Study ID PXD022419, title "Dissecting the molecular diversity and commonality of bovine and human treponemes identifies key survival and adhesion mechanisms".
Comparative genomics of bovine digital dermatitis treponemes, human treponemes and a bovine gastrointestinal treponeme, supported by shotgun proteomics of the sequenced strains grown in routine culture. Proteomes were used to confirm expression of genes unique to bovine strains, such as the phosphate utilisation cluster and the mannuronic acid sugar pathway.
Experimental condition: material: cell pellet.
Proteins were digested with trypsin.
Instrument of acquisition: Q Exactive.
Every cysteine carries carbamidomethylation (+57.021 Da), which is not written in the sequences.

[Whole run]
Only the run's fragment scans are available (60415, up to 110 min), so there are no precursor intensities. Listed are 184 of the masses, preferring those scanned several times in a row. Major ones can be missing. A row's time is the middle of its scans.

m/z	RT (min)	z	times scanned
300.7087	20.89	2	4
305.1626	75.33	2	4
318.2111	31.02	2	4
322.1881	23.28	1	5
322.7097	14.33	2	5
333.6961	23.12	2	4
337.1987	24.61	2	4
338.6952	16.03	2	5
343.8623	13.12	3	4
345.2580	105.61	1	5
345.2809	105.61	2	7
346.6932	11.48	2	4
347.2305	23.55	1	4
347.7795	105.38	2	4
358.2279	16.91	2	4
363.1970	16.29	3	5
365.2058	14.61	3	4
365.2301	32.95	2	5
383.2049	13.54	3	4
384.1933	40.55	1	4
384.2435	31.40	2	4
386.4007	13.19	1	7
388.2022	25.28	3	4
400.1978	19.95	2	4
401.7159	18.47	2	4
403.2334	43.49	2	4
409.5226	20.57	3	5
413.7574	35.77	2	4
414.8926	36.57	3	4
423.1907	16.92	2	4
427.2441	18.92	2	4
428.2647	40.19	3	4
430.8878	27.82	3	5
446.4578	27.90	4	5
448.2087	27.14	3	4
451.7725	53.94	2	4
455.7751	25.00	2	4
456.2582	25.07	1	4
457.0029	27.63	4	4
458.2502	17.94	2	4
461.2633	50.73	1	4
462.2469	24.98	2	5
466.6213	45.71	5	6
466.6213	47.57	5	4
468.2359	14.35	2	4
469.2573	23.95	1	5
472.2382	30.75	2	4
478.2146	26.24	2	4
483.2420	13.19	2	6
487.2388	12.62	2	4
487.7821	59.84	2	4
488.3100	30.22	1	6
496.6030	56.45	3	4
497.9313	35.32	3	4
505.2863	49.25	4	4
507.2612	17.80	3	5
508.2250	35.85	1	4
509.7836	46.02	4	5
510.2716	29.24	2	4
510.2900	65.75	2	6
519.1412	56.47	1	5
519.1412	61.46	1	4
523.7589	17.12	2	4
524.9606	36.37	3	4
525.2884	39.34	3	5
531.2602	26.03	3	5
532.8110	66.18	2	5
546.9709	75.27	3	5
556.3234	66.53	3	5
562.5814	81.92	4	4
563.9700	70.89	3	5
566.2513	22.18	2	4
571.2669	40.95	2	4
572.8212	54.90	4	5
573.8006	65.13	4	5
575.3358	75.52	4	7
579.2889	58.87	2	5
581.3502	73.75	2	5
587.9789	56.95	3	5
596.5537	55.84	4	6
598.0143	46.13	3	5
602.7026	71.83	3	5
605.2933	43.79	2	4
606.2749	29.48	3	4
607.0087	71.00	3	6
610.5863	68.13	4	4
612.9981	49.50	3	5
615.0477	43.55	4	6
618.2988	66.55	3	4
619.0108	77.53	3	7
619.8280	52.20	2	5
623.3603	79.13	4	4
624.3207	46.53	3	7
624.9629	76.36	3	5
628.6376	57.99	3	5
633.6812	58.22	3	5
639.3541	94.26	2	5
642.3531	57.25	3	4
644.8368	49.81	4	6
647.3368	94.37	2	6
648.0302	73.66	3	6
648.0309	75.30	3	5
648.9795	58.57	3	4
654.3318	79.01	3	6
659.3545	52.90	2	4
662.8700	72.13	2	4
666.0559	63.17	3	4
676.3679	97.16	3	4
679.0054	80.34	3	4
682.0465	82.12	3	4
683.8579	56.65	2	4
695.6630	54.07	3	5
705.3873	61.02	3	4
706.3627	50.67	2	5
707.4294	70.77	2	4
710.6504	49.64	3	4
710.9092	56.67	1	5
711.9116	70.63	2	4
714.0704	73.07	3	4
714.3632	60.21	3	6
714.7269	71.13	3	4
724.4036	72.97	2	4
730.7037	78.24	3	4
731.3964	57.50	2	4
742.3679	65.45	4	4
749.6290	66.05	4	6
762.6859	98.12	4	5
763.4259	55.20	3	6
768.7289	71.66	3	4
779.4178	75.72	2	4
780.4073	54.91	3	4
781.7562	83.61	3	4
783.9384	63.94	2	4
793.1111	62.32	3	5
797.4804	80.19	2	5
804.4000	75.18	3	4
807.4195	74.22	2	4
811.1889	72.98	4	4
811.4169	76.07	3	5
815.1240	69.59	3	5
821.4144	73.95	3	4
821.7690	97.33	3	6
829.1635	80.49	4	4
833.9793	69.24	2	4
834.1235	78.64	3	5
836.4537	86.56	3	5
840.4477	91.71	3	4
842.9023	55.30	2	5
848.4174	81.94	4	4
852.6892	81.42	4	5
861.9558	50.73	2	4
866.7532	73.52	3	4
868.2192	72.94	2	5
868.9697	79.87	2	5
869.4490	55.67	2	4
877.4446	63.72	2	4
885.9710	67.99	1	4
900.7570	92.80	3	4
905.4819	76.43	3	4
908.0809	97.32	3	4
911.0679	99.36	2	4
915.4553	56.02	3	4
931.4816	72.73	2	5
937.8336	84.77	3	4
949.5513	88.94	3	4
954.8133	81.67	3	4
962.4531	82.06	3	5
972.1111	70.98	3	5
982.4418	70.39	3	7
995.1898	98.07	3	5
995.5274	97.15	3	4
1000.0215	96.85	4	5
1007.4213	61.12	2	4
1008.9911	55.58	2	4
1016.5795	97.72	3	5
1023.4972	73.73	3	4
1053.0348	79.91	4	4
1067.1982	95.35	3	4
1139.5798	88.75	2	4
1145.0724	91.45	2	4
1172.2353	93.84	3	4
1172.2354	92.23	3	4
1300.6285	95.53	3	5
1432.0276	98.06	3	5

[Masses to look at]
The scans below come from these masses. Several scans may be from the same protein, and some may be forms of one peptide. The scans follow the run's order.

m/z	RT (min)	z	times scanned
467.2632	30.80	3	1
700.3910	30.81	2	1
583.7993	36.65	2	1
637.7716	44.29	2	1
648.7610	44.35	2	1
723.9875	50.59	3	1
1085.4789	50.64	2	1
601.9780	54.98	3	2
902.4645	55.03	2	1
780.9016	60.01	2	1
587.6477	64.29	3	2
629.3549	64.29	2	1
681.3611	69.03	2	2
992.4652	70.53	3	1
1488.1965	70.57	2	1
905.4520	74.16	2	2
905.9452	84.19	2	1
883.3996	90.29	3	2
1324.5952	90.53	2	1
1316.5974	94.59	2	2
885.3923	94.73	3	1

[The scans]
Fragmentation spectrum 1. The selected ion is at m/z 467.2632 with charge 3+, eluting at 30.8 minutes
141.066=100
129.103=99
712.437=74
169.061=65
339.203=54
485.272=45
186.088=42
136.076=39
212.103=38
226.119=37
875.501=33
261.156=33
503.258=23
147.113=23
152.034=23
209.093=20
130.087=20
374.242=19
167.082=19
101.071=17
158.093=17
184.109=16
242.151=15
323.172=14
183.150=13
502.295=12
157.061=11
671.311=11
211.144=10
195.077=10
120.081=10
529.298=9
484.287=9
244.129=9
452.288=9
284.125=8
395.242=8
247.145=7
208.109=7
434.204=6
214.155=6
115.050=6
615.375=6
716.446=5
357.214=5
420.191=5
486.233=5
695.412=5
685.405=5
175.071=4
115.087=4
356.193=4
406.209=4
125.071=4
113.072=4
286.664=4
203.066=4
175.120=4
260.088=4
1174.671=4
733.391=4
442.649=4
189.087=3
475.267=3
Candidate sequences: {"ANPNKYPLQLNK": "almost certain, 99%"}
Ion assignments:
- Imm-Q, 101.07
- y1-18, 129.10
- y1-17, 130.09
- Imm-Y, 136.08
- y1, 147.11
- a2, 158.09
- b2-17, 169.06
- internal PL-28, 183.15
- internal NP-28, 184.11
- b2, 186.09
- internal PL, 211.14
- internal NP, 212.10
- internal LQ-28, 214.16
- internal LQ, 242.15
- y2-17, 244.13
- y2, 261.16
- internal PLQ, 339.20
- internal QLN, 356.19
- y3-17, 357.21
- y3, 374.24
- internal NKY, 406.21
- internal PLQL, 452.29
- y4-18, 484.29
- y4-17, 485.27
- y4, 502.30
- b6-17, 671.31
- y6-17, 695.41
- y6, 712.44
- y7, 875.50

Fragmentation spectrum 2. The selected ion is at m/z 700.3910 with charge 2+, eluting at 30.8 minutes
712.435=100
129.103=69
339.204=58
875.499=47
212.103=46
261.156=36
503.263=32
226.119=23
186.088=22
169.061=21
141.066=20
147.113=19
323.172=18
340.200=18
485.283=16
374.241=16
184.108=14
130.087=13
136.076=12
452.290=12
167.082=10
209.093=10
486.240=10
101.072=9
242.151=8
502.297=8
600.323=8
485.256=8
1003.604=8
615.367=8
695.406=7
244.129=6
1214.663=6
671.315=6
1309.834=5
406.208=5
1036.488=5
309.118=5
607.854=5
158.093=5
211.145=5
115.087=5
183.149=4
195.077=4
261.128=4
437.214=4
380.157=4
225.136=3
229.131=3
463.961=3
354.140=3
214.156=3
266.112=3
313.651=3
Same neutral mass as scan 1, at another charge and at about the same time. Recurring here: that scan's b2, y1, y2, y3, y4, y6 and y7.
Candidate sequences: {"ANPNKYPLQLNK": "almost certain, 99%"}
Ion assignments:
- Imm-Q, 101.07
- y1-18, 129.10
- y1-17, 130.09
- Imm-Y, 136.08
- y1, 147.11
- a2, 158.09
- b2-17, 169.06
- internal PL-28, 183.15
- internal NP-28, 184.11
- b2, 186.09
- internal PL, 211.15
- internal NP, 212.10
- internal LQ-28, 214.16
- internal LQ, 242.15
- y2-17, 244.13
- y2, 261.16
- b3-17, 266.11
- internal PLQ, 339.20
- internal PNK, 340.20
- y3, 374.24
- b4-17, 380.16
- internal NKY, 406.21
- internal PLQL, 452.29
- y4, 502.30
- internal PNKY, 503.26
- y10^2+, 607.85
- b6-17, 671.32
- y6-17, 695.41
- y6, 712.44
- y7, 875.50
- y8, 1003.60

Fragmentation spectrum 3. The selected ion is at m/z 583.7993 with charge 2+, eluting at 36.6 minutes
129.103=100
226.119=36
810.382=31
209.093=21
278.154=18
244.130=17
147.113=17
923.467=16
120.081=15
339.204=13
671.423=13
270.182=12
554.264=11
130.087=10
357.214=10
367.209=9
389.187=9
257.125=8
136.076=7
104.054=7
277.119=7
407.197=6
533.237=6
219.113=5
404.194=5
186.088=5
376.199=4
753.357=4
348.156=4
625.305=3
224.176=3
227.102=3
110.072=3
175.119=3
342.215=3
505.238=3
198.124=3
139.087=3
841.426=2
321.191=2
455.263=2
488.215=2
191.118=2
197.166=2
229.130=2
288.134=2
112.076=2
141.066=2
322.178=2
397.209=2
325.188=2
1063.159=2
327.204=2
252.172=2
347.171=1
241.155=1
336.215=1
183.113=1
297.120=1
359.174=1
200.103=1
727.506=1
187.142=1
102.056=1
Candidate sequences: {"DKLGGAAFEMK": "almost certain, 99%"}
Ion assignments:
- Imm-E, 102.06
- Imm-M, 104.05
- Imm-F, 120.08
- y1-18, 129.10
- y1-17, 130.09
- y1, 147.11
- internal GGA, 186.09
- internal AF-28, 191.12
- internal GAA, 200.10
- internal AF, 219.11
- b2-18, 226.12
- b2-17, 227.10
- b2, 244.13
- internal GGAA, 257.13
- internal FE, 277.12
- y2, 278.15
- b3-18, 339.20
- internal GAAF, 347.17
- internal AFE, 348.16
- b3, 357.21
- y3-18, 389.19
- b4-17, 397.21
- y3, 407.20
- y4, 554.26
- y5, 625.31
- y7, 753.36
- y8, 810.38
- y9, 923.47

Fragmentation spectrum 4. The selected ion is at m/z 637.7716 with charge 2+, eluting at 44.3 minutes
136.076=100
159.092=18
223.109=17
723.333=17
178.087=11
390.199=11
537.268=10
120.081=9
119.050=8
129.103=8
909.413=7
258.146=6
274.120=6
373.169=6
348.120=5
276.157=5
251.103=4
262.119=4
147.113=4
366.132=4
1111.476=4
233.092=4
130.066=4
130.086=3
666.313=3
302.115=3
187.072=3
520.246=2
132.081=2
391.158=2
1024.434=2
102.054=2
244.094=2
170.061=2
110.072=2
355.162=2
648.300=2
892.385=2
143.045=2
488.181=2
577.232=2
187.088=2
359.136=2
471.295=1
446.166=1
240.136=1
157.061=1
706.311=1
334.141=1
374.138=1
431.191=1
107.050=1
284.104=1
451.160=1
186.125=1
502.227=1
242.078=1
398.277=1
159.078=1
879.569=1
Candidate sequences: {"YSDWGEFNEK": "almost certain, 99%"}
Ion assignments:
- Imm-E, 102.05
- Imm-F, 120.08
- y1-18, 129.10
- y1-17, 130.09
- Imm-Y, 136.08
- y1, 147.11
- internal GE-28, 159.08
- Imm-W, 159.09
- internal GE, 187.07
- a2, 223.11
- b2-18, 233.09
- internal NE, 244.09
- b2, 251.10
- y2-18, 258.15
- internal FN, 262.12
- internal DW-28, 274.12
- y2, 276.16
- internal DW, 302.12
- internal GEF, 334.14
- b3-18, 348.12
- internal DWG, 359.14
- b3, 366.13
- y3-17, 373.17
- y3, 390.20
- internal SDWG, 446.17
- internal DWGE, 488.18
- y4-17, 520.25
- y4, 537.27
- y5-18, 648.30
- y5, 666.31
- y6-17, 706.31
- y6, 723.33
- y7-17, 892.39
- y7, 909.41
- y8, 1024.43
- y9, 1111.48

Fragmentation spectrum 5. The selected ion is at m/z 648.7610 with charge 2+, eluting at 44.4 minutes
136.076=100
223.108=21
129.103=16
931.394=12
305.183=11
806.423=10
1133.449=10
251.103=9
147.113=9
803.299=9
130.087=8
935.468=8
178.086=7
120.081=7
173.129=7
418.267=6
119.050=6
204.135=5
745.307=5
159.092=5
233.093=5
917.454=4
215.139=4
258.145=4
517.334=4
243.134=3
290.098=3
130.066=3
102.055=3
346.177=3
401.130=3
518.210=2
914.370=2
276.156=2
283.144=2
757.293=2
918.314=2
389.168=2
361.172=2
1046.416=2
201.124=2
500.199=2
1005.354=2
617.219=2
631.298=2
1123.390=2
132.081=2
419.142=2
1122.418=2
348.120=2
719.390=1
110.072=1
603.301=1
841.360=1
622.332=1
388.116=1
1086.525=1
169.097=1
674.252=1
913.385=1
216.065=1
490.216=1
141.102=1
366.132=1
Relative to scan 4, the neutral mass is about 21.98 Da heavier. The peaks in common include that scan's b2, b3, y1 and y2. Moved by the same mass: that scan's y6 to 745.31, y7 to 931.39, y8 to 1046.42, y9 to 1133.45.
Candidate sequences: {"YSDWGEFNEK with a sodium ion in place of a proton (+21.982 Da) (unlocalised)": "highly likely, 90%"}
Ion assignments:
- Imm-E, 102.06
- Imm-F, 120.08
- y1-18, 129.10
- y1-17, 130.09
- Imm-Y, 136.08
- y1, 147.11
- Imm-W, 159.09
- a2, 223.11
- b2-18, 233.09
- b2, 251.10
- y2-18, 258.15
- y2, 276.16
- b3-18, 348.12
- b3, 366.13
- y6, 745.31
- y7-18, 913.39
- y7-17, 914.37
- y7, 931.39
- y8, 1046.42
- y9, 1133.45

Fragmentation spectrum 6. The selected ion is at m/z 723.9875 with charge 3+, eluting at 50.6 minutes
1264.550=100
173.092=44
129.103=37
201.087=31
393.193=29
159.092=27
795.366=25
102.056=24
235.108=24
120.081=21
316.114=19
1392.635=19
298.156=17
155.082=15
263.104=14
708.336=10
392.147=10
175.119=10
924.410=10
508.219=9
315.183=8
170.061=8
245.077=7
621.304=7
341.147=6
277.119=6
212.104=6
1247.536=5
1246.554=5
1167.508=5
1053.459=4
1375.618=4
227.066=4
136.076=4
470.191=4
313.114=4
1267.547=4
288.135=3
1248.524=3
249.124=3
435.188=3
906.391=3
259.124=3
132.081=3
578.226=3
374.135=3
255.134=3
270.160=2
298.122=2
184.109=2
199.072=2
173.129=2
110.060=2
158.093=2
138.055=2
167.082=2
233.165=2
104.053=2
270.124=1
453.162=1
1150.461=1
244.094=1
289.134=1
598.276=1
Candidate sequences: {"AEDFEWKPNEESSLDSMR": "almost certain, 99%"}
Ion assignments:
- Imm-E, 102.06
- Imm-M, 104.05
- Imm-F, 120.08
- y1-17, 158.09
- Imm-W, 159.09
- a2, 173.09
- y1, 175.12
- internal PN-28, 184.11
- b2, 201.09
- internal PN, 212.10
- internal ED-18, 227.07
- internal DF-28, 235.11
- internal NE, 244.09
- internal ED, 245.08
- internal FE-28, 249.12
- internal DF, 263.10
- internal FE, 277.12
- y2-17, 289.13
- internal WK, 315.18
- b3, 316.11
- internal PNE, 341.15
- internal EDF-18, 374.14
- internal EDF, 392.15
- y3, 393.19
- internal PNEE, 470.19
- y4, 508.22
- internal DFEW, 578.23
- y5, 621.30
- y6, 708.34
- y7, 795.37
- y8, 924.41
- y9, 1053.46
- y10-17, 1150.46
- y11, 1264.55
- y12-17, 1375.62
- y12, 1392.64

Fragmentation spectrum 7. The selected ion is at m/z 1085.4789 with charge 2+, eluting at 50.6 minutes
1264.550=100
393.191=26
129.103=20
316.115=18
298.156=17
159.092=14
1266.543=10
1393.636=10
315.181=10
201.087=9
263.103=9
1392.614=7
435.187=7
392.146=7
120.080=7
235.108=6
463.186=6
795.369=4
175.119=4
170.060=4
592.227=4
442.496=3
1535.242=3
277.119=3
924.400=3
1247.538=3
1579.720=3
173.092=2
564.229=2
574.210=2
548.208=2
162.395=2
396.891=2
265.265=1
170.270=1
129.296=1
Same neutral mass as scan 6, at another charge and at about the same time. Shared peaks include that scan's b2, b3, y1, y3, y7, y8 and y11.
Candidate sequences: {"AEDFEWKPNEESSLDSMR": "almost certain, 99%"}
Ion assignments:
- Imm-F, 120.08
- Imm-W, 159.09
- a2, 173.09
- y1, 175.12
- b2, 201.09
- internal DF-28, 235.11
- internal DF, 263.10
- internal FE, 277.12
- internal WK, 315.18
- b3, 316.12
- internal EDF, 392.15
- y3, 393.19
- a4, 435.19
- b4, 463.19
- a5, 564.23
- b5-18, 574.21
- b5, 592.23
- y7, 795.37
- y8, 924.40
- y11-17, 1247.54
- y11, 1264.55

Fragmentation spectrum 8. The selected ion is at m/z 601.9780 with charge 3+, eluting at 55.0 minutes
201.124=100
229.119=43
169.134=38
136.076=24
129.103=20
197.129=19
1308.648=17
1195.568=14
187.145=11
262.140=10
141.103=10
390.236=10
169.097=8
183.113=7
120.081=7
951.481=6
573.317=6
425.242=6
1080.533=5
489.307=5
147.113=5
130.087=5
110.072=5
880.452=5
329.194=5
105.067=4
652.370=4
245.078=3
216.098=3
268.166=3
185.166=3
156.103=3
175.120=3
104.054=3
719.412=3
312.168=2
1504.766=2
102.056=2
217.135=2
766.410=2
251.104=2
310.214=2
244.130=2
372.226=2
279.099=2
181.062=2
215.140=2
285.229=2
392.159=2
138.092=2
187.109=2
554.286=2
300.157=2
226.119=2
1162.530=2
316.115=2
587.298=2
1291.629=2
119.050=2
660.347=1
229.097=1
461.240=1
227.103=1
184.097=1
Candidate sequences: {"DLAPVLDEANNYVKDK": "almost certain, 99%"}
Ion assignments:
- Imm-E, 102.06
- y1-18, 129.10
- y1-17, 130.09
- Imm-Y, 136.08
- internal AP-28, 141.10
- y1, 147.11
- internal AP, 169.10
- internal PV-28, 169.13
- y3-17^2+, 187.11
- internal PV, 197.13
- a2, 201.12
- b2, 229.12
- y2-18, 244.13
- internal DE, 245.08
- y2, 262.14
- internal APV, 268.17
- b3, 300.16
- internal PVL, 310.21
- internal DEA, 316.12
- y3-18, 372.23
- y3, 390.24
- internal NNY, 392.16
- internal PVLD, 425.24
- y4, 489.31
- internal PVLDE, 554.29
- y5, 652.37
- y6, 766.41
- y7, 880.45
- y9, 1080.53
- y10, 1195.57
- y11-17, 1291.63
- y11, 1308.65
- y13, 1504.77

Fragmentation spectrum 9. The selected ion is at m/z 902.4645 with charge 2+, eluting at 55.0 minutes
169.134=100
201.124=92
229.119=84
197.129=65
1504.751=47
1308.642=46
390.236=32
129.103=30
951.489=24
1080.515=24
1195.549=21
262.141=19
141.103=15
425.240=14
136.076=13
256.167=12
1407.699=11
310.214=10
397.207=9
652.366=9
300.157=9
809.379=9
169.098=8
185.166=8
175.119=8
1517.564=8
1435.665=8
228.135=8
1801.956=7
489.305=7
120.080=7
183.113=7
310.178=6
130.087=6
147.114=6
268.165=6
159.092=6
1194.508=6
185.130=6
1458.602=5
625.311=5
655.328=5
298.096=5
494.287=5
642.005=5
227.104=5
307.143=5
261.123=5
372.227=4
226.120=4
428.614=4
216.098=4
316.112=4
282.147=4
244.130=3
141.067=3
Same neutral mass as scan 8, at another charge and at about the same time. Shared peaks include that scan's y2, y3, y4, y5, y9, y10, y11 and y13.
Candidate sequences: {"DLAPVLDEANNYVKDK": "almost certain, 99%"}
Ion assignments:
- y1-18, 129.10
- y1-17, 130.09
- Imm-Y, 136.08
- internal AP-28, 141.10
- y1, 147.11
- internal AP, 169.10
- internal PV-28, 169.13
- internal LA, 185.13
- internal PV, 197.13
- a2, 201.12
- b2, 229.12
- y2-18, 244.13
- y2, 262.14
- internal APV, 268.17
- b3-18, 282.15
- b3, 300.16
- internal PVL, 310.21
- internal DEA, 316.11
- y3-18, 372.23
- y3, 390.24
- b4, 397.21
- internal PVLD, 425.24
- y4, 489.31
- y5, 652.37
- y8, 951.49
- y9, 1080.52
- y10, 1195.55
- y11, 1308.64
- y12, 1407.70
- y13, 1504.75

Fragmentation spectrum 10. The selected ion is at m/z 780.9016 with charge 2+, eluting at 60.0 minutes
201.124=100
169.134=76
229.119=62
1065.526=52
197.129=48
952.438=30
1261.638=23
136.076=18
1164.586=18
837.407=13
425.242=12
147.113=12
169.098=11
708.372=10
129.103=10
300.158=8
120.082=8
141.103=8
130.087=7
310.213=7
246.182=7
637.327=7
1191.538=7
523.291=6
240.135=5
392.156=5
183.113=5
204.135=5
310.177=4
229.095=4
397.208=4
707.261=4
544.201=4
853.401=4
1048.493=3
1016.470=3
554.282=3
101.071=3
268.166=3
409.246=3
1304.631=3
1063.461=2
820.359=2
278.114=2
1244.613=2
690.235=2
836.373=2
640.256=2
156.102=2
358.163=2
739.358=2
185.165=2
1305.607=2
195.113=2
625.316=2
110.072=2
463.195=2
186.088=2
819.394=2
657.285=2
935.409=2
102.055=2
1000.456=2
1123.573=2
Against scan 8, this peptide measures about 243.12 Da lighter. Recurring here: scan 8's b2, b3 and y1. Moved by the same mass: that scan's y4 to 246.18 (y2 here), y5 to 409.25 (y3 here), y6 to 523.29 (y4 here), y7 to 637.33 (y5 here), y9 to 837.41 (y7 here).
Candidate sequences: {"DLAPVLDEANNYVK": "almost certain, 99%"}
Ion assignments:
- Imm-E, 102.06
- y1-18, 129.10
- y1-17, 130.09
- Imm-Y, 136.08
- internal AP-28, 141.10
- y1, 147.11
- internal AP, 169.10
- internal PV-28, 169.13
- internal AN, 186.09
- internal PV, 197.13
- a2, 201.12
- internal NN, 229.10
- b2, 229.12
- y2, 246.18
- internal APV, 268.17
- internal NY, 278.11
- b3, 300.16
- internal PVL, 310.21
- internal LDE, 358.16
- internal NNY, 392.16
- b4, 397.21
- y3, 409.25
- internal PVLD, 425.24
- internal ANNY, 463.20
- y4, 523.29
- internal PVLDE, 554.28
- internal PVLDEA, 625.32
- y5, 637.33
- y6, 708.37
- y7-18, 819.39
- y7, 837.41
- y8-17, 935.41
- y8, 952.44
- y9-17, 1048.49
- y9, 1065.53
- y10, 1164.59
- y11-17, 1244.61
- y11, 1261.64

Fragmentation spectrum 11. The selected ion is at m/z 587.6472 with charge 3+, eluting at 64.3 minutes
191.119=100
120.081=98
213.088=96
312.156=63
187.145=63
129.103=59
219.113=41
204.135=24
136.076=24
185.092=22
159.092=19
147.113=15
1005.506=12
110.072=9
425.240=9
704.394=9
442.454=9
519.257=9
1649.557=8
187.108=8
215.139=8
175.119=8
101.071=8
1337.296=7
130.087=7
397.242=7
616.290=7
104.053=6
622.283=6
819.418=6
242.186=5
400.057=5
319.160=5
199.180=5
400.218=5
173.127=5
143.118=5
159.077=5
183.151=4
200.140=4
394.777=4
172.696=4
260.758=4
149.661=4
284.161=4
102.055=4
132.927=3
Candidate sequences: {"AFIPDVLWDSAKVDGK": "highly likely, 90%"}
Ion assignments:
- Imm-F, 120.08
- y1-18, 129.10
- y1-17, 130.09
- y1, 147.11
- internal SA, 159.08
- Imm-W, 159.09
- internal PD-28, 185.09
- y2-17, 187.11
- a2, 191.12
- internal AK, 200.14
- y2, 204.14
- internal PD, 213.09
- b2, 219.11
- internal PDV, 312.16
- y3, 319.16
- y4-18, 400.22
- internal IPDV, 425.24
- y7, 704.39
- y8, 819.42
- y9, 1005.51

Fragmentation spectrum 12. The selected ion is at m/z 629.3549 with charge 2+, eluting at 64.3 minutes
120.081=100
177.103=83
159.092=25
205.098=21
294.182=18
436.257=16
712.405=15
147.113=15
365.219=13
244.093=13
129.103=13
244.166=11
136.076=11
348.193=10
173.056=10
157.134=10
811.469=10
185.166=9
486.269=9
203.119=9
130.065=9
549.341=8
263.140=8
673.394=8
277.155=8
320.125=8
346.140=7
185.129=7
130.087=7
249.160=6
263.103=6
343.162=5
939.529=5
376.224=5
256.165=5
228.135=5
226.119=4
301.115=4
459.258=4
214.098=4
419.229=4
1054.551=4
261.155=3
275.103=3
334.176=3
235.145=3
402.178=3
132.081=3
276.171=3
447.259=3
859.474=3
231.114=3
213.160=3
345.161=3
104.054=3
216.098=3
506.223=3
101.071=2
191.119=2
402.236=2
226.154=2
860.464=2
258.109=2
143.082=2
Candidate sequences: {"LVWWTIGGTPK": "highly likely, 90%"}
Ion assignments:
- y1-18, 129.10
- y1-17, 130.09
- y1, 147.11
- Imm-W, 159.09
- a2, 185.17
- b2, 213.16
- y2-18, 226.15
- y2, 244.17
- y4, 402.24
- y5, 459.26
- y7, 673.39
- y8, 859.47
Probably mixed in: GFDGAVYLAAFK (2+, m/z 629.83): b2 205.10, y2 294.18, b3 320.13, y3 365.22, y4 436.26, y5 549.34, y6 712.41, y7 811.47, y9 939.53

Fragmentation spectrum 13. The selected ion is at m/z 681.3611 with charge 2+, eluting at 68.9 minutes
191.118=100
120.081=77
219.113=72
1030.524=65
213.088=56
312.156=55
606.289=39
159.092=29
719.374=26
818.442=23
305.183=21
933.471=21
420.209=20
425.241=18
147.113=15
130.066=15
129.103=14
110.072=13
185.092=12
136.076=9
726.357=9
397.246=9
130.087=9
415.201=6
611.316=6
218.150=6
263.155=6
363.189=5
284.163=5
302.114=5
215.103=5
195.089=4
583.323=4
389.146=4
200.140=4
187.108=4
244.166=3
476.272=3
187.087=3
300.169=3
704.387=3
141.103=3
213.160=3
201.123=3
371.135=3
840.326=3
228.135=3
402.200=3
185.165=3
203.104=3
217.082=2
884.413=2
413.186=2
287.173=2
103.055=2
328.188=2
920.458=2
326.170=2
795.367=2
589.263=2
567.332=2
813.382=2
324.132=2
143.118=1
Relative to scan 11, this peptide measures about 399.21 Da lighter. Recurring here: that scan's b2 and y1. Shifted by that mass: that scan's y7 to 305.18 (y3 here), y8 to 420.21 (y4 here), y9 to 606.29 (y5 here).
Candidate sequences: {"AFIPDVLWDSAK": "almost certain, 99%"}
Ion assignments:
- Imm-F, 120.08
- y1-18, 129.10
- y1-17, 130.09
- y1, 147.11
- Imm-W, 159.09
- internal PD-28, 185.09
- internal VL-28, 185.17
- internal DV-28, 187.11
- a2, 191.12
- y2-18, 200.14
- y2-17, 201.12
- internal PD, 213.09
- internal VL, 213.16
- internal DV, 215.10
- y2, 218.15
- b2, 219.11
- y3-18, 287.17
- internal LW, 300.17
- internal WD, 302.11
- y3, 305.18
- internal PDV, 312.16
- internal IPD, 326.17
- internal DVL, 328.19
- internal WDS-18, 371.14
- internal WDS, 389.15
- y4-18, 402.20
- internal LWD, 415.20
- y4, 420.21
- internal IPDV, 425.24
- y5-17, 589.26
- y5, 606.29
- internal PDVLW, 611.32
- y6, 719.37
- y7, 818.44
- y8, 933.47
- y9, 1030.52

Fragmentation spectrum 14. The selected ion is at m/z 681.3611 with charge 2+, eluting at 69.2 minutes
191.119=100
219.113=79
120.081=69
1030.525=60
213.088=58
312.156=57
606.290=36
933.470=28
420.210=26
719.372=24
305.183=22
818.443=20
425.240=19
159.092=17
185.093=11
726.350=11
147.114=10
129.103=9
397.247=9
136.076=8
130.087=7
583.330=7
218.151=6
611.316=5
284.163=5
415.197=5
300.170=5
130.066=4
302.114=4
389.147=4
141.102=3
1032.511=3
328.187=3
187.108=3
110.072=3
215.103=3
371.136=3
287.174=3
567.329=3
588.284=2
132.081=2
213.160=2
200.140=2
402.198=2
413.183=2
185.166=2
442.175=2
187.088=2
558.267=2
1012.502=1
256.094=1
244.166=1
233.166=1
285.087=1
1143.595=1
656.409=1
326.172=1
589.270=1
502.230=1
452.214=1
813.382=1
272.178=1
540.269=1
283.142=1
Same precursor as scan 13 and at about the same time. Recurring here: scan 13's y2, y3, y4, y5, y6, y7, y8 and y9.
Candidate sequences: {"AFIPDVLWDSAK": "almost certain, 99%"}
Ion assignments:
- Imm-F, 120.08
- y1-18, 129.10
- y1-17, 130.09
- y1, 147.11
- Imm-W, 159.09
- internal PD-28, 185.09
- internal VL-28, 185.17
- internal DV-28, 187.11
- a2, 191.12
- y2-18, 200.14
- internal PD, 213.09
- internal VL, 213.16
- internal DV, 215.10
- y2, 218.15
- b2, 219.11
- internal LW-28, 272.18
- y3-18, 287.17
- internal LW, 300.17
- internal WD, 302.11
- y3, 305.18
- internal PDV, 312.16
- internal IPD, 326.17
- internal DVL, 328.19
- internal WDS-18, 371.14
- internal WDS, 389.15
- y4-18, 402.20
- internal LWD, 415.20
- y4, 420.21
- internal IPDV, 425.24
- internal LWDS, 502.23
- y5-18, 588.28
- y5, 606.29
- y6, 719.37
- internal PDVLWD, 726.35
- y7, 818.44
- y8, 933.47
- y9, 1030.53

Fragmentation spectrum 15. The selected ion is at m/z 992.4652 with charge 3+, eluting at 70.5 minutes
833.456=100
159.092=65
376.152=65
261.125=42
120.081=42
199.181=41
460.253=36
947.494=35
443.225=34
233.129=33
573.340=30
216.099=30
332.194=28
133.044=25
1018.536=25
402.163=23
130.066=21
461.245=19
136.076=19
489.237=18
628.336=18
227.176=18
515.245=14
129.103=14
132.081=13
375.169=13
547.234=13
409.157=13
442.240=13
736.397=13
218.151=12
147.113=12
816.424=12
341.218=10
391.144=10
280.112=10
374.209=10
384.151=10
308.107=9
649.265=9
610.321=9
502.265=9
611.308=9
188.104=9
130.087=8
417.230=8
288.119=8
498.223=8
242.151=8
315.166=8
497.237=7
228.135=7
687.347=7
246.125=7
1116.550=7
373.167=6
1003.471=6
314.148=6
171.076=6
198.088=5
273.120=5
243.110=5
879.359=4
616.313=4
Candidate sequences: {"IINTGEPYDICFTCSWANPYIQNAK": "almost certain, 99%"}
Ion assignments:
- Imm-F, 120.08
- y1-18, 129.10
- y1-17, 130.09
- Imm-C(cam), 133.04
- Imm-Y, 136.08
- y1, 147.11
- Imm-W, 159.09
- internal NT-28, 188.10
- internal NT-18, 198.09
- a2, 199.18
- internal NT, 216.10
- y2, 218.15
- b2, 227.18
- internal IN, 228.14
- internal PY-28, 233.13
- internal IQ, 242.15
- internal QN, 243.11
- internal PY, 261.13
- internal NTG, 273.12
- internal CF-28, 280.11
- internal TGE, 288.12
- internal CF, 308.11
- internal QNA, 314.15
- y3-17, 315.17
- y3, 332.19
- b3, 341.22
- internal PYI, 374.21
- internal NPY, 375.17
- internal PYD, 376.15
- internal CFT-18, 391.14
- internal NTGE, 402.16
- internal CFT, 409.16
- y7^2+, 417.23
- y4-18, 442.24
- y4-17, 443.23
- y4, 460.25
- internal PYDI, 489.24
- internal PYIQ, 502.27
- y5, 573.34
- b6-18, 610.32
- b6-17, 611.31
- internal PYIQN, 616.31
- b6, 628.34
- internal PYDIC, 649.27
- internal PYIQNA, 687.35
- y6, 736.40
- y7-17, 816.42
- y7, 833.46
- y8, 947.49
- b9, 1003.47
- y9, 1018.54
- b10, 1116.55

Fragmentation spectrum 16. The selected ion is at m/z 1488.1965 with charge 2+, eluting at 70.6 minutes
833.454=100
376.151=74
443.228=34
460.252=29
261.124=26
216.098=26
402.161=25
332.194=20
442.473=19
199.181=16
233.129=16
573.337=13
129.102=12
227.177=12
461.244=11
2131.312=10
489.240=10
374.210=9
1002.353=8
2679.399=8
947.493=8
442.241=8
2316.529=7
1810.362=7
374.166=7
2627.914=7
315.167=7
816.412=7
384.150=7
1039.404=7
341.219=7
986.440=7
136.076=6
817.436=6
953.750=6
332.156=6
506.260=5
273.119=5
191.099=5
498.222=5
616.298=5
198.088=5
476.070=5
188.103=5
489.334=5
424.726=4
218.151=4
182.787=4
Same neutral mass as scan 15, in a different charge state and at about the same time. The peaks in common include scan 15's b2, b3, y2, y3, y4, y5, y7 and y8.
Candidate sequences: {"IINTGEPYDICFTCSWANPYIQNAK": "highly likely, 90%"}
Ion assignments:
- y1-18, 129.10
- Imm-Y, 136.08
- internal NT-28, 188.10
- internal NT-18, 198.09
- a2, 199.18
- internal NT, 216.10
- y2, 218.15
- b2, 227.18
- internal PY-28, 233.13
- internal PY, 261.12
- internal NTG, 273.12
- y3-17, 315.17
- y3, 332.19
- b3, 341.22
- internal PYI, 374.21
- internal PYD, 376.15
- internal NTGE, 402.16
- y4-18, 442.24
- y4-17, 443.23
- y4, 460.25
- y5, 573.34
- y7, 833.45
- y8, 947.49
- b9-17, 986.44

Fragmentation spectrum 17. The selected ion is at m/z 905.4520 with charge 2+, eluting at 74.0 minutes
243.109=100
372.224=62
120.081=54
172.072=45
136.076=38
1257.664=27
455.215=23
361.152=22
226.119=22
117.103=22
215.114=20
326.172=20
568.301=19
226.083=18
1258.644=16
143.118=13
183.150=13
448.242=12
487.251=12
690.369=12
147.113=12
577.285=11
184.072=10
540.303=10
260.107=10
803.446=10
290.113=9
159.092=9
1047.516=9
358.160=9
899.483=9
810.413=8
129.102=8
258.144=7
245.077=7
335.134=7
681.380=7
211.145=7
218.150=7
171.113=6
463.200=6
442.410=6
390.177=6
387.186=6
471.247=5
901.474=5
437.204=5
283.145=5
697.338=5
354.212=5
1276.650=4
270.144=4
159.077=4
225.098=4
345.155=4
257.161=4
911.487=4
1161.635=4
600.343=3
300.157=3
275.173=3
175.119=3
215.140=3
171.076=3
Candidate sequences: {"NGAFYPLDELLETEAK": "almost certain, 99%"}
Ion assignments:
- Imm-F, 120.08
- y1-18, 129.10
- Imm-Y, 136.08
- y1, 147.11
- b2, 172.07
- internal PL-28, 183.15
- internal PL, 211.15
- a3, 215.11
- y2, 218.15
- b3-18, 225.10
- b3-17, 226.08
- b3, 243.11
- internal DE, 245.08
- internal PLD, 326.17
- internal LDE, 358.16
- b4, 390.18
- y4, 448.24
- internal PLDE, 455.22
- internal LDEL, 471.25
- internal PLDEL, 568.30
- y5, 577.29
- internal PLDELL, 681.38
- y6, 690.37
- y7, 803.45
- y9, 1047.52
- y11, 1257.66

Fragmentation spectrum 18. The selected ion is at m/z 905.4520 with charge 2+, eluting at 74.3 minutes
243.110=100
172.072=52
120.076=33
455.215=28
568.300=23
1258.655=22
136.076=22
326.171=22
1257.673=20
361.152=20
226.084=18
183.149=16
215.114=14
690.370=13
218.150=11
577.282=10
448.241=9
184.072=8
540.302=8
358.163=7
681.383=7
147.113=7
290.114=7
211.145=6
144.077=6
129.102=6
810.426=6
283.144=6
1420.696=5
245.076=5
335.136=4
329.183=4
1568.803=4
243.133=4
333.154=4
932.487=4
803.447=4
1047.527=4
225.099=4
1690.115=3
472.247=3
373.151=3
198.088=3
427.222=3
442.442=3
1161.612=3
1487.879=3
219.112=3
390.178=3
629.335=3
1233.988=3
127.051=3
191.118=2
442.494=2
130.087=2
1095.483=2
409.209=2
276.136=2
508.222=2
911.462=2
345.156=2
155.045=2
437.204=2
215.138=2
Same precursor as scan 17 and at about the same time. Shared peaks include scan 17's b4, y1, y2, y4, y5, y6, y7 and y9.
Candidate sequences: {"NGAFYPLDELLETEAK": "almost certain, 99%"}
Ion assignments:
- y1-18, 129.10
- y1-17, 130.09
- Imm-Y, 136.08
- a2, 144.08
- y1, 147.11
- b2-17, 155.05
- b2, 172.07
- internal PL-28, 183.15
- internal AF-28, 191.12
- internal PL, 211.15
- a3, 215.11
- internal EL-28, 215.14
- y2, 218.15
- internal AF, 219.11
- b3-18, 225.10
- b3-17, 226.08
- b3, 243.11
- internal EL, 243.13
- internal DE, 245.08
- internal GAF, 276.14
- internal PLD, 326.17
- y3-18, 329.18
- internal LDE, 358.16
- b4-17, 373.15
- b4, 390.18
- y4, 448.24
- internal PLDE, 455.22
- internal PLDEL, 568.30
- y5, 577.28
- y11^2+, 629.34
- internal PLDELL, 681.38
- y6, 690.37
- y7, 803.45
- y9, 1047.53

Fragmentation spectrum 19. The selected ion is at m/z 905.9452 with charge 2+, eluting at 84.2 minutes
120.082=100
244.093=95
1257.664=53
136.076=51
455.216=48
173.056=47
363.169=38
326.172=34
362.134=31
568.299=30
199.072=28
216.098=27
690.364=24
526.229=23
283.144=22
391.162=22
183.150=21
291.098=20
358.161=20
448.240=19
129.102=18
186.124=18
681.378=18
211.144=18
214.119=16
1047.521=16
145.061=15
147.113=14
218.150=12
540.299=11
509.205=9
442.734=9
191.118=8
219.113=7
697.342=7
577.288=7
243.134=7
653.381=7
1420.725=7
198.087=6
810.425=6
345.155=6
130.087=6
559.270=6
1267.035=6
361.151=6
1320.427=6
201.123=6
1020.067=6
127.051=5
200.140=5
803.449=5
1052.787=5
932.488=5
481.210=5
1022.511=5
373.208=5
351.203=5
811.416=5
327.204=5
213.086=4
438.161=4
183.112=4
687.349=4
Relative to scan 17, the neutral mass is about 0.99 Da heavier. Shared peaks include that scan's y1, y2, y4, y5, y6, y7, y9 and y11. Moved by the same mass: that scan's b2 to 173.06, b3 to 244.09, b4 to 391.16.
Candidate sequences: {"N[+0.9840]GAFYPLDELLETEAK": "almost certain, 98%"}
Ion assignments:
- Imm-F, 120.08
- y1-18, 129.10
- y1-17, 130.09
- Imm-Y, 136.08
- a2, 145.06
- y1, 147.11
- b2, 173.06
- internal PL-28, 183.15
- internal AF-28, 191.12
- y2-18, 200.14
- y2-17, 201.12
- internal PL, 211.14
- a3, 216.10
- y2, 218.15
- internal AF, 219.11
- internal EL, 243.13
- b3, 244.09
- internal PLD, 326.17
- internal LDE, 358.16
- a4, 363.17
- b4, 391.16
- y4, 448.24
- internal PLDE, 455.22
- y5-18, 559.27
- internal PLDEL, 568.30
- y5, 577.29
- internal PLDELL, 681.38
- y6, 690.36
- y7, 803.45
- y8, 932.49
- y9, 1047.52
- y11, 1257.66
- y12, 1420.73

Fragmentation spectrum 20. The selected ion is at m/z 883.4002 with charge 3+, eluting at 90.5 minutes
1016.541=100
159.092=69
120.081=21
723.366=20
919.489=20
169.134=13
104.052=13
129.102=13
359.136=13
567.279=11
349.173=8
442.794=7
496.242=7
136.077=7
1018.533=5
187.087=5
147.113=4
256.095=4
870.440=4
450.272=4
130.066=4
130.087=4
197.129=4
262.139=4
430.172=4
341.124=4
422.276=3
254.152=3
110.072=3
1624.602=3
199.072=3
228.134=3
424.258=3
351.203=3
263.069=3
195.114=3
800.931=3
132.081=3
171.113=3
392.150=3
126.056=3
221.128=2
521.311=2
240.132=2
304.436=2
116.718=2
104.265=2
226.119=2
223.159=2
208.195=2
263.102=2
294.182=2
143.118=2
Candidate sequences: {"DGWAGMFDEFDM[+15.9949]LTPPVGVAFSDK": "about even, 55%", "DGWAGM[+15.9949]FDEFDMLTPPVGVAFSDK": "less likely, 35%"}
The doubt is over which residue is modified.
Ion assignments (top candidate):
- Imm-M, 104.05
- Imm-F, 120.08
- y1-18, 129.10
- y1-17, 130.09
- internal VA-28, 143.12
- y1, 147.11
- Imm-W, 159.09
- internal PV-28, 169.13
- internal VA, 171.11
- internal PP, 195.11
- internal PV, 197.13
- internal GVA, 228.13
- internal PVG, 254.15
- y2, 262.14
- internal DM[+15.9949], 263.07
- internal FD, 263.10
- internal PPV, 294.18
- b3-18, 341.12
- y3, 349.17
- internal PPVG, 351.20
- b3, 359.14
- internal PVGVA, 424.26
- b4, 430.17
- internal PPVGV, 450.27
- y4, 496.24
- internal PPVGVA, 521.31
- y5, 567.28
- y7, 723.37
- y9, 919.49
- y10, 1016.54

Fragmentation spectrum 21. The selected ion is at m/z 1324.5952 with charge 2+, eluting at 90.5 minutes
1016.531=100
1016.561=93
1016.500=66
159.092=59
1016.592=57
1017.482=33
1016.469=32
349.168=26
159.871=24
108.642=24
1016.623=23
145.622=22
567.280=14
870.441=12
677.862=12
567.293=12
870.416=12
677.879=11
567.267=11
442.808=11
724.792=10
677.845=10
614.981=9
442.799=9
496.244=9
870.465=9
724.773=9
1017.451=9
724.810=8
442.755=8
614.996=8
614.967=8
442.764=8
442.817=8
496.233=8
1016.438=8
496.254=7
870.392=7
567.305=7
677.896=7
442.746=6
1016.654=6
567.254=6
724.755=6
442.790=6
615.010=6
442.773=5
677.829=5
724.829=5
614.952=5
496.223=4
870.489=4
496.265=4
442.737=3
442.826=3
Candidate sequences: {"DGWAGMFDEFDM[+15.9949]LTPPVGVAFSDK": "less likely, 35%", "DGWAGM[+15.9949]FDEFDMLTPPVGVAFSDK": "less likely, 25%"}
The doubt is over which residue is modified.
Ion assignments (top candidate):
- Imm-W, 159.09
- y3, 349.17
- y4, 496.24
- y5, 567.28
- y10, 1016.53

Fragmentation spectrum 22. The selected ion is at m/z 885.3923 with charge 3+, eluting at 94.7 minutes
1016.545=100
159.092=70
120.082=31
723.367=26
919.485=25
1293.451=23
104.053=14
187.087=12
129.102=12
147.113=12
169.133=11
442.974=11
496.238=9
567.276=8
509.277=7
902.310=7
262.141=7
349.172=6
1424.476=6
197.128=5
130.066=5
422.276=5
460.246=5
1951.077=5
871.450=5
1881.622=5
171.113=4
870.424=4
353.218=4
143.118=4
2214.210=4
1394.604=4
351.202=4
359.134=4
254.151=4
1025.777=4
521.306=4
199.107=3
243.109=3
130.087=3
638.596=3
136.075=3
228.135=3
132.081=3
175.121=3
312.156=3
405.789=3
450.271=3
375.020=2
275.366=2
Candidate sequences: {"DGWAGMFDEFDMLTPPVGVAFSDK with a sodium ion in place of a proton (+21.982 Da) (unlocalised)": "highly likely, 90%"}
Ion assignments:
- Imm-M, 104.05
- Imm-F, 120.08
- y1-18, 129.10
- y1-17, 130.09
- internal VA-28, 143.12
- y1, 147.11
- Imm-W, 159.09
- internal PV-28, 169.13
- internal VA, 171.11
- internal PV, 197.13
- internal TP, 199.11
- internal GVA, 228.14
- internal PVG, 254.15
- y2, 262.14
- y3, 349.17
- internal PPVG, 351.20
- internal PVGV, 353.22
- b3, 359.13
- internal PPVGV, 450.27
- y9^2+, 460.25
- y4, 496.24
- internal PPVGVA, 521.31
- y5, 567.28
- y7, 723.37
- b8, 902.31
- y9, 919.49
- y10, 1016.55
- b11, 1293.45
- b12, 1424.48

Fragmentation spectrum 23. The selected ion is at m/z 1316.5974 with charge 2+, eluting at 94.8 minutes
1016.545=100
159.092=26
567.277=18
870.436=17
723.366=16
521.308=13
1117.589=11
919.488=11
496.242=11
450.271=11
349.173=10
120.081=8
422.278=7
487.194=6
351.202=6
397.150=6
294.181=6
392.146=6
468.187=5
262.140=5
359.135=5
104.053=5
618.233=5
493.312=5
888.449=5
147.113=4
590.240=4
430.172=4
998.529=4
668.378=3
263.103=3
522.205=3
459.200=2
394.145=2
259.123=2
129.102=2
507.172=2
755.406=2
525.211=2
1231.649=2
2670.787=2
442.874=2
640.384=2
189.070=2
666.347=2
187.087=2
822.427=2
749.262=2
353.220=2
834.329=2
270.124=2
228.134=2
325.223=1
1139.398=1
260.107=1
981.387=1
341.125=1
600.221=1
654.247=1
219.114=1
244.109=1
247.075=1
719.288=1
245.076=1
Relative to scan 22, the neutral mass is about 21.97 Da lighter. The peaks in common include scan 22's y1, y2, y3, y4, y5, y7, y9 and y10.
Candidate sequences: {"DGWAGMFDEFDMLTPPVGVAFSDK": "almost certain, 99%"}
Ion assignments:
- Imm-M, 104.05
- Imm-F, 120.08
- y1-18, 129.10
- y1, 147.11
- Imm-W, 159.09
- internal GM, 189.07
- internal AF, 219.11
- internal GVA, 228.13
- internal GW, 244.11
- internal DE, 245.08
- internal DM, 247.08
- internal AGM, 260.11
- y2, 262.14
- internal FD, 263.10
- internal PPV, 294.18
- b3-18, 341.13
- y3, 349.17
- internal PPVG, 351.20
- internal PVGV, 353.22
- b3, 359.14
- internal FDE, 392.15
- internal MFD, 394.15
- b4, 430.17
- internal PPVGV, 450.27
- a5, 459.20
- b5, 487.19
- y4, 496.24
- internal DEFD, 507.17
- internal PPVGVA, 521.31
- y5, 567.28
- a6, 590.24
- b6-18, 600.22
- b6, 618.23
- y6, 666.35
- y7, 723.37
- y9, 919.49
- y10-18, 998.53
- y10, 1016.55
- y11, 1117.59

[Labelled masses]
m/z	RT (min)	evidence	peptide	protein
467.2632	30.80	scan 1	ANPNKYPLQLNK	Uncharacterized protein (A0A0B7GVQ7)
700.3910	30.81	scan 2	ANPNKYPLQLNK	Uncharacterized protein (A0A0B7GVQ7)
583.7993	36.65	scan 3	DKLGGAAFEMK	Uncharacterized protein (A0A0B7GVQ7)
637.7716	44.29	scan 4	YSDWGEFNEK	Uncharacterized protein (A0A0B7GVQ7)
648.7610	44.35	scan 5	YSDWGEFNEK plus a sodium ion in place of a proton (+21.982 Da), site not determined	Uncharacterized protein (A0A0B7GVQ7)
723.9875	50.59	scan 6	AEDFEWKPNEESSLDSMR	Uncharacterized protein (A0A0B7GVQ7)
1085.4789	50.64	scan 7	AEDFEWKPNEESSLDSMR	Uncharacterized protein (A0A0B7GVQ7)
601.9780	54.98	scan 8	DLAPVLDEANNYVKDK	Uncharacterized protein (A0A0B7GVQ7)
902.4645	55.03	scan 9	DLAPVLDEANNYVKDK	Uncharacterized protein (A0A0B7GVQ7)
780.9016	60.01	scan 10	DLAPVLDEANNYVK	Uncharacterized protein (A0A0B7GVQ7)
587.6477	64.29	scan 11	AFIPDVLWDSAKVDGK	Uncharacterized protein (A0A0B7GVQ7)
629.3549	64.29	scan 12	LVWWTIGGTPK	Uncharacterized protein (A0A0B7GVQ7)
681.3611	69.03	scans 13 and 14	AFIPDVLWDSAK	Uncharacterized protein (A0A0B7GVQ7)
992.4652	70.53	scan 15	IINTGEPYDICFTCSWANPYIQNAK	Uncharacterized protein (A0A0B7GVQ7)
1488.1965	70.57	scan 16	IINTGEPYDICFTCSWANPYIQNAK	Uncharacterized protein (A0A0B7GVQ7)
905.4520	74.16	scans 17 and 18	NGAFYPLDELLETEAK	Uncharacterized protein (A0A0B7GVQ7)
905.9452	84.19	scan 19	N[+0.9840]GAFYPLDELLETEAK	Uncharacterized protein (A0A0B7GVQ7)
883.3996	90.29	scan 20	DGWAGMFDEFDM[+15.9949]LTPPVGVAFSDK (site uncertain)	Uncharacterized protein (A0A0B7GVQ7)
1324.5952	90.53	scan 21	DGWAGMFDEFDM[+15.9949]LTPPVGVAFSDK (only a guess)	Uncharacterized protein (A0A0B7GVQ7), if the peptide is right
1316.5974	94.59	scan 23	DGWAGMFDEFDMLTPPVGVAFSDK	Uncharacterized protein (A0A0B7GVQ7)
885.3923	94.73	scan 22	DGWAGMFDEFDMLTPPVGVAFSDK + a sodium ion in place of a proton (+21.982 Da) (site open)	Uncharacterized protein (A0A0B7GVQ7)

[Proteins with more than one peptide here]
- Scans 1, 2, 3, 4, 5, 6, 7, 8, 9, 10, 11, 12, 13, 14, 15, 16, 17, 18, 19, 20, 22 and 23: 12 peptides of Uncharacterized protein (TPHV1_50034, A0A0B7GVQ7, Treponema phagedenis). These scans cover residues 31-76, 80-120, 124-139, 169-186 and 198-233 of its 480 residues. Scan 21 may belong here too.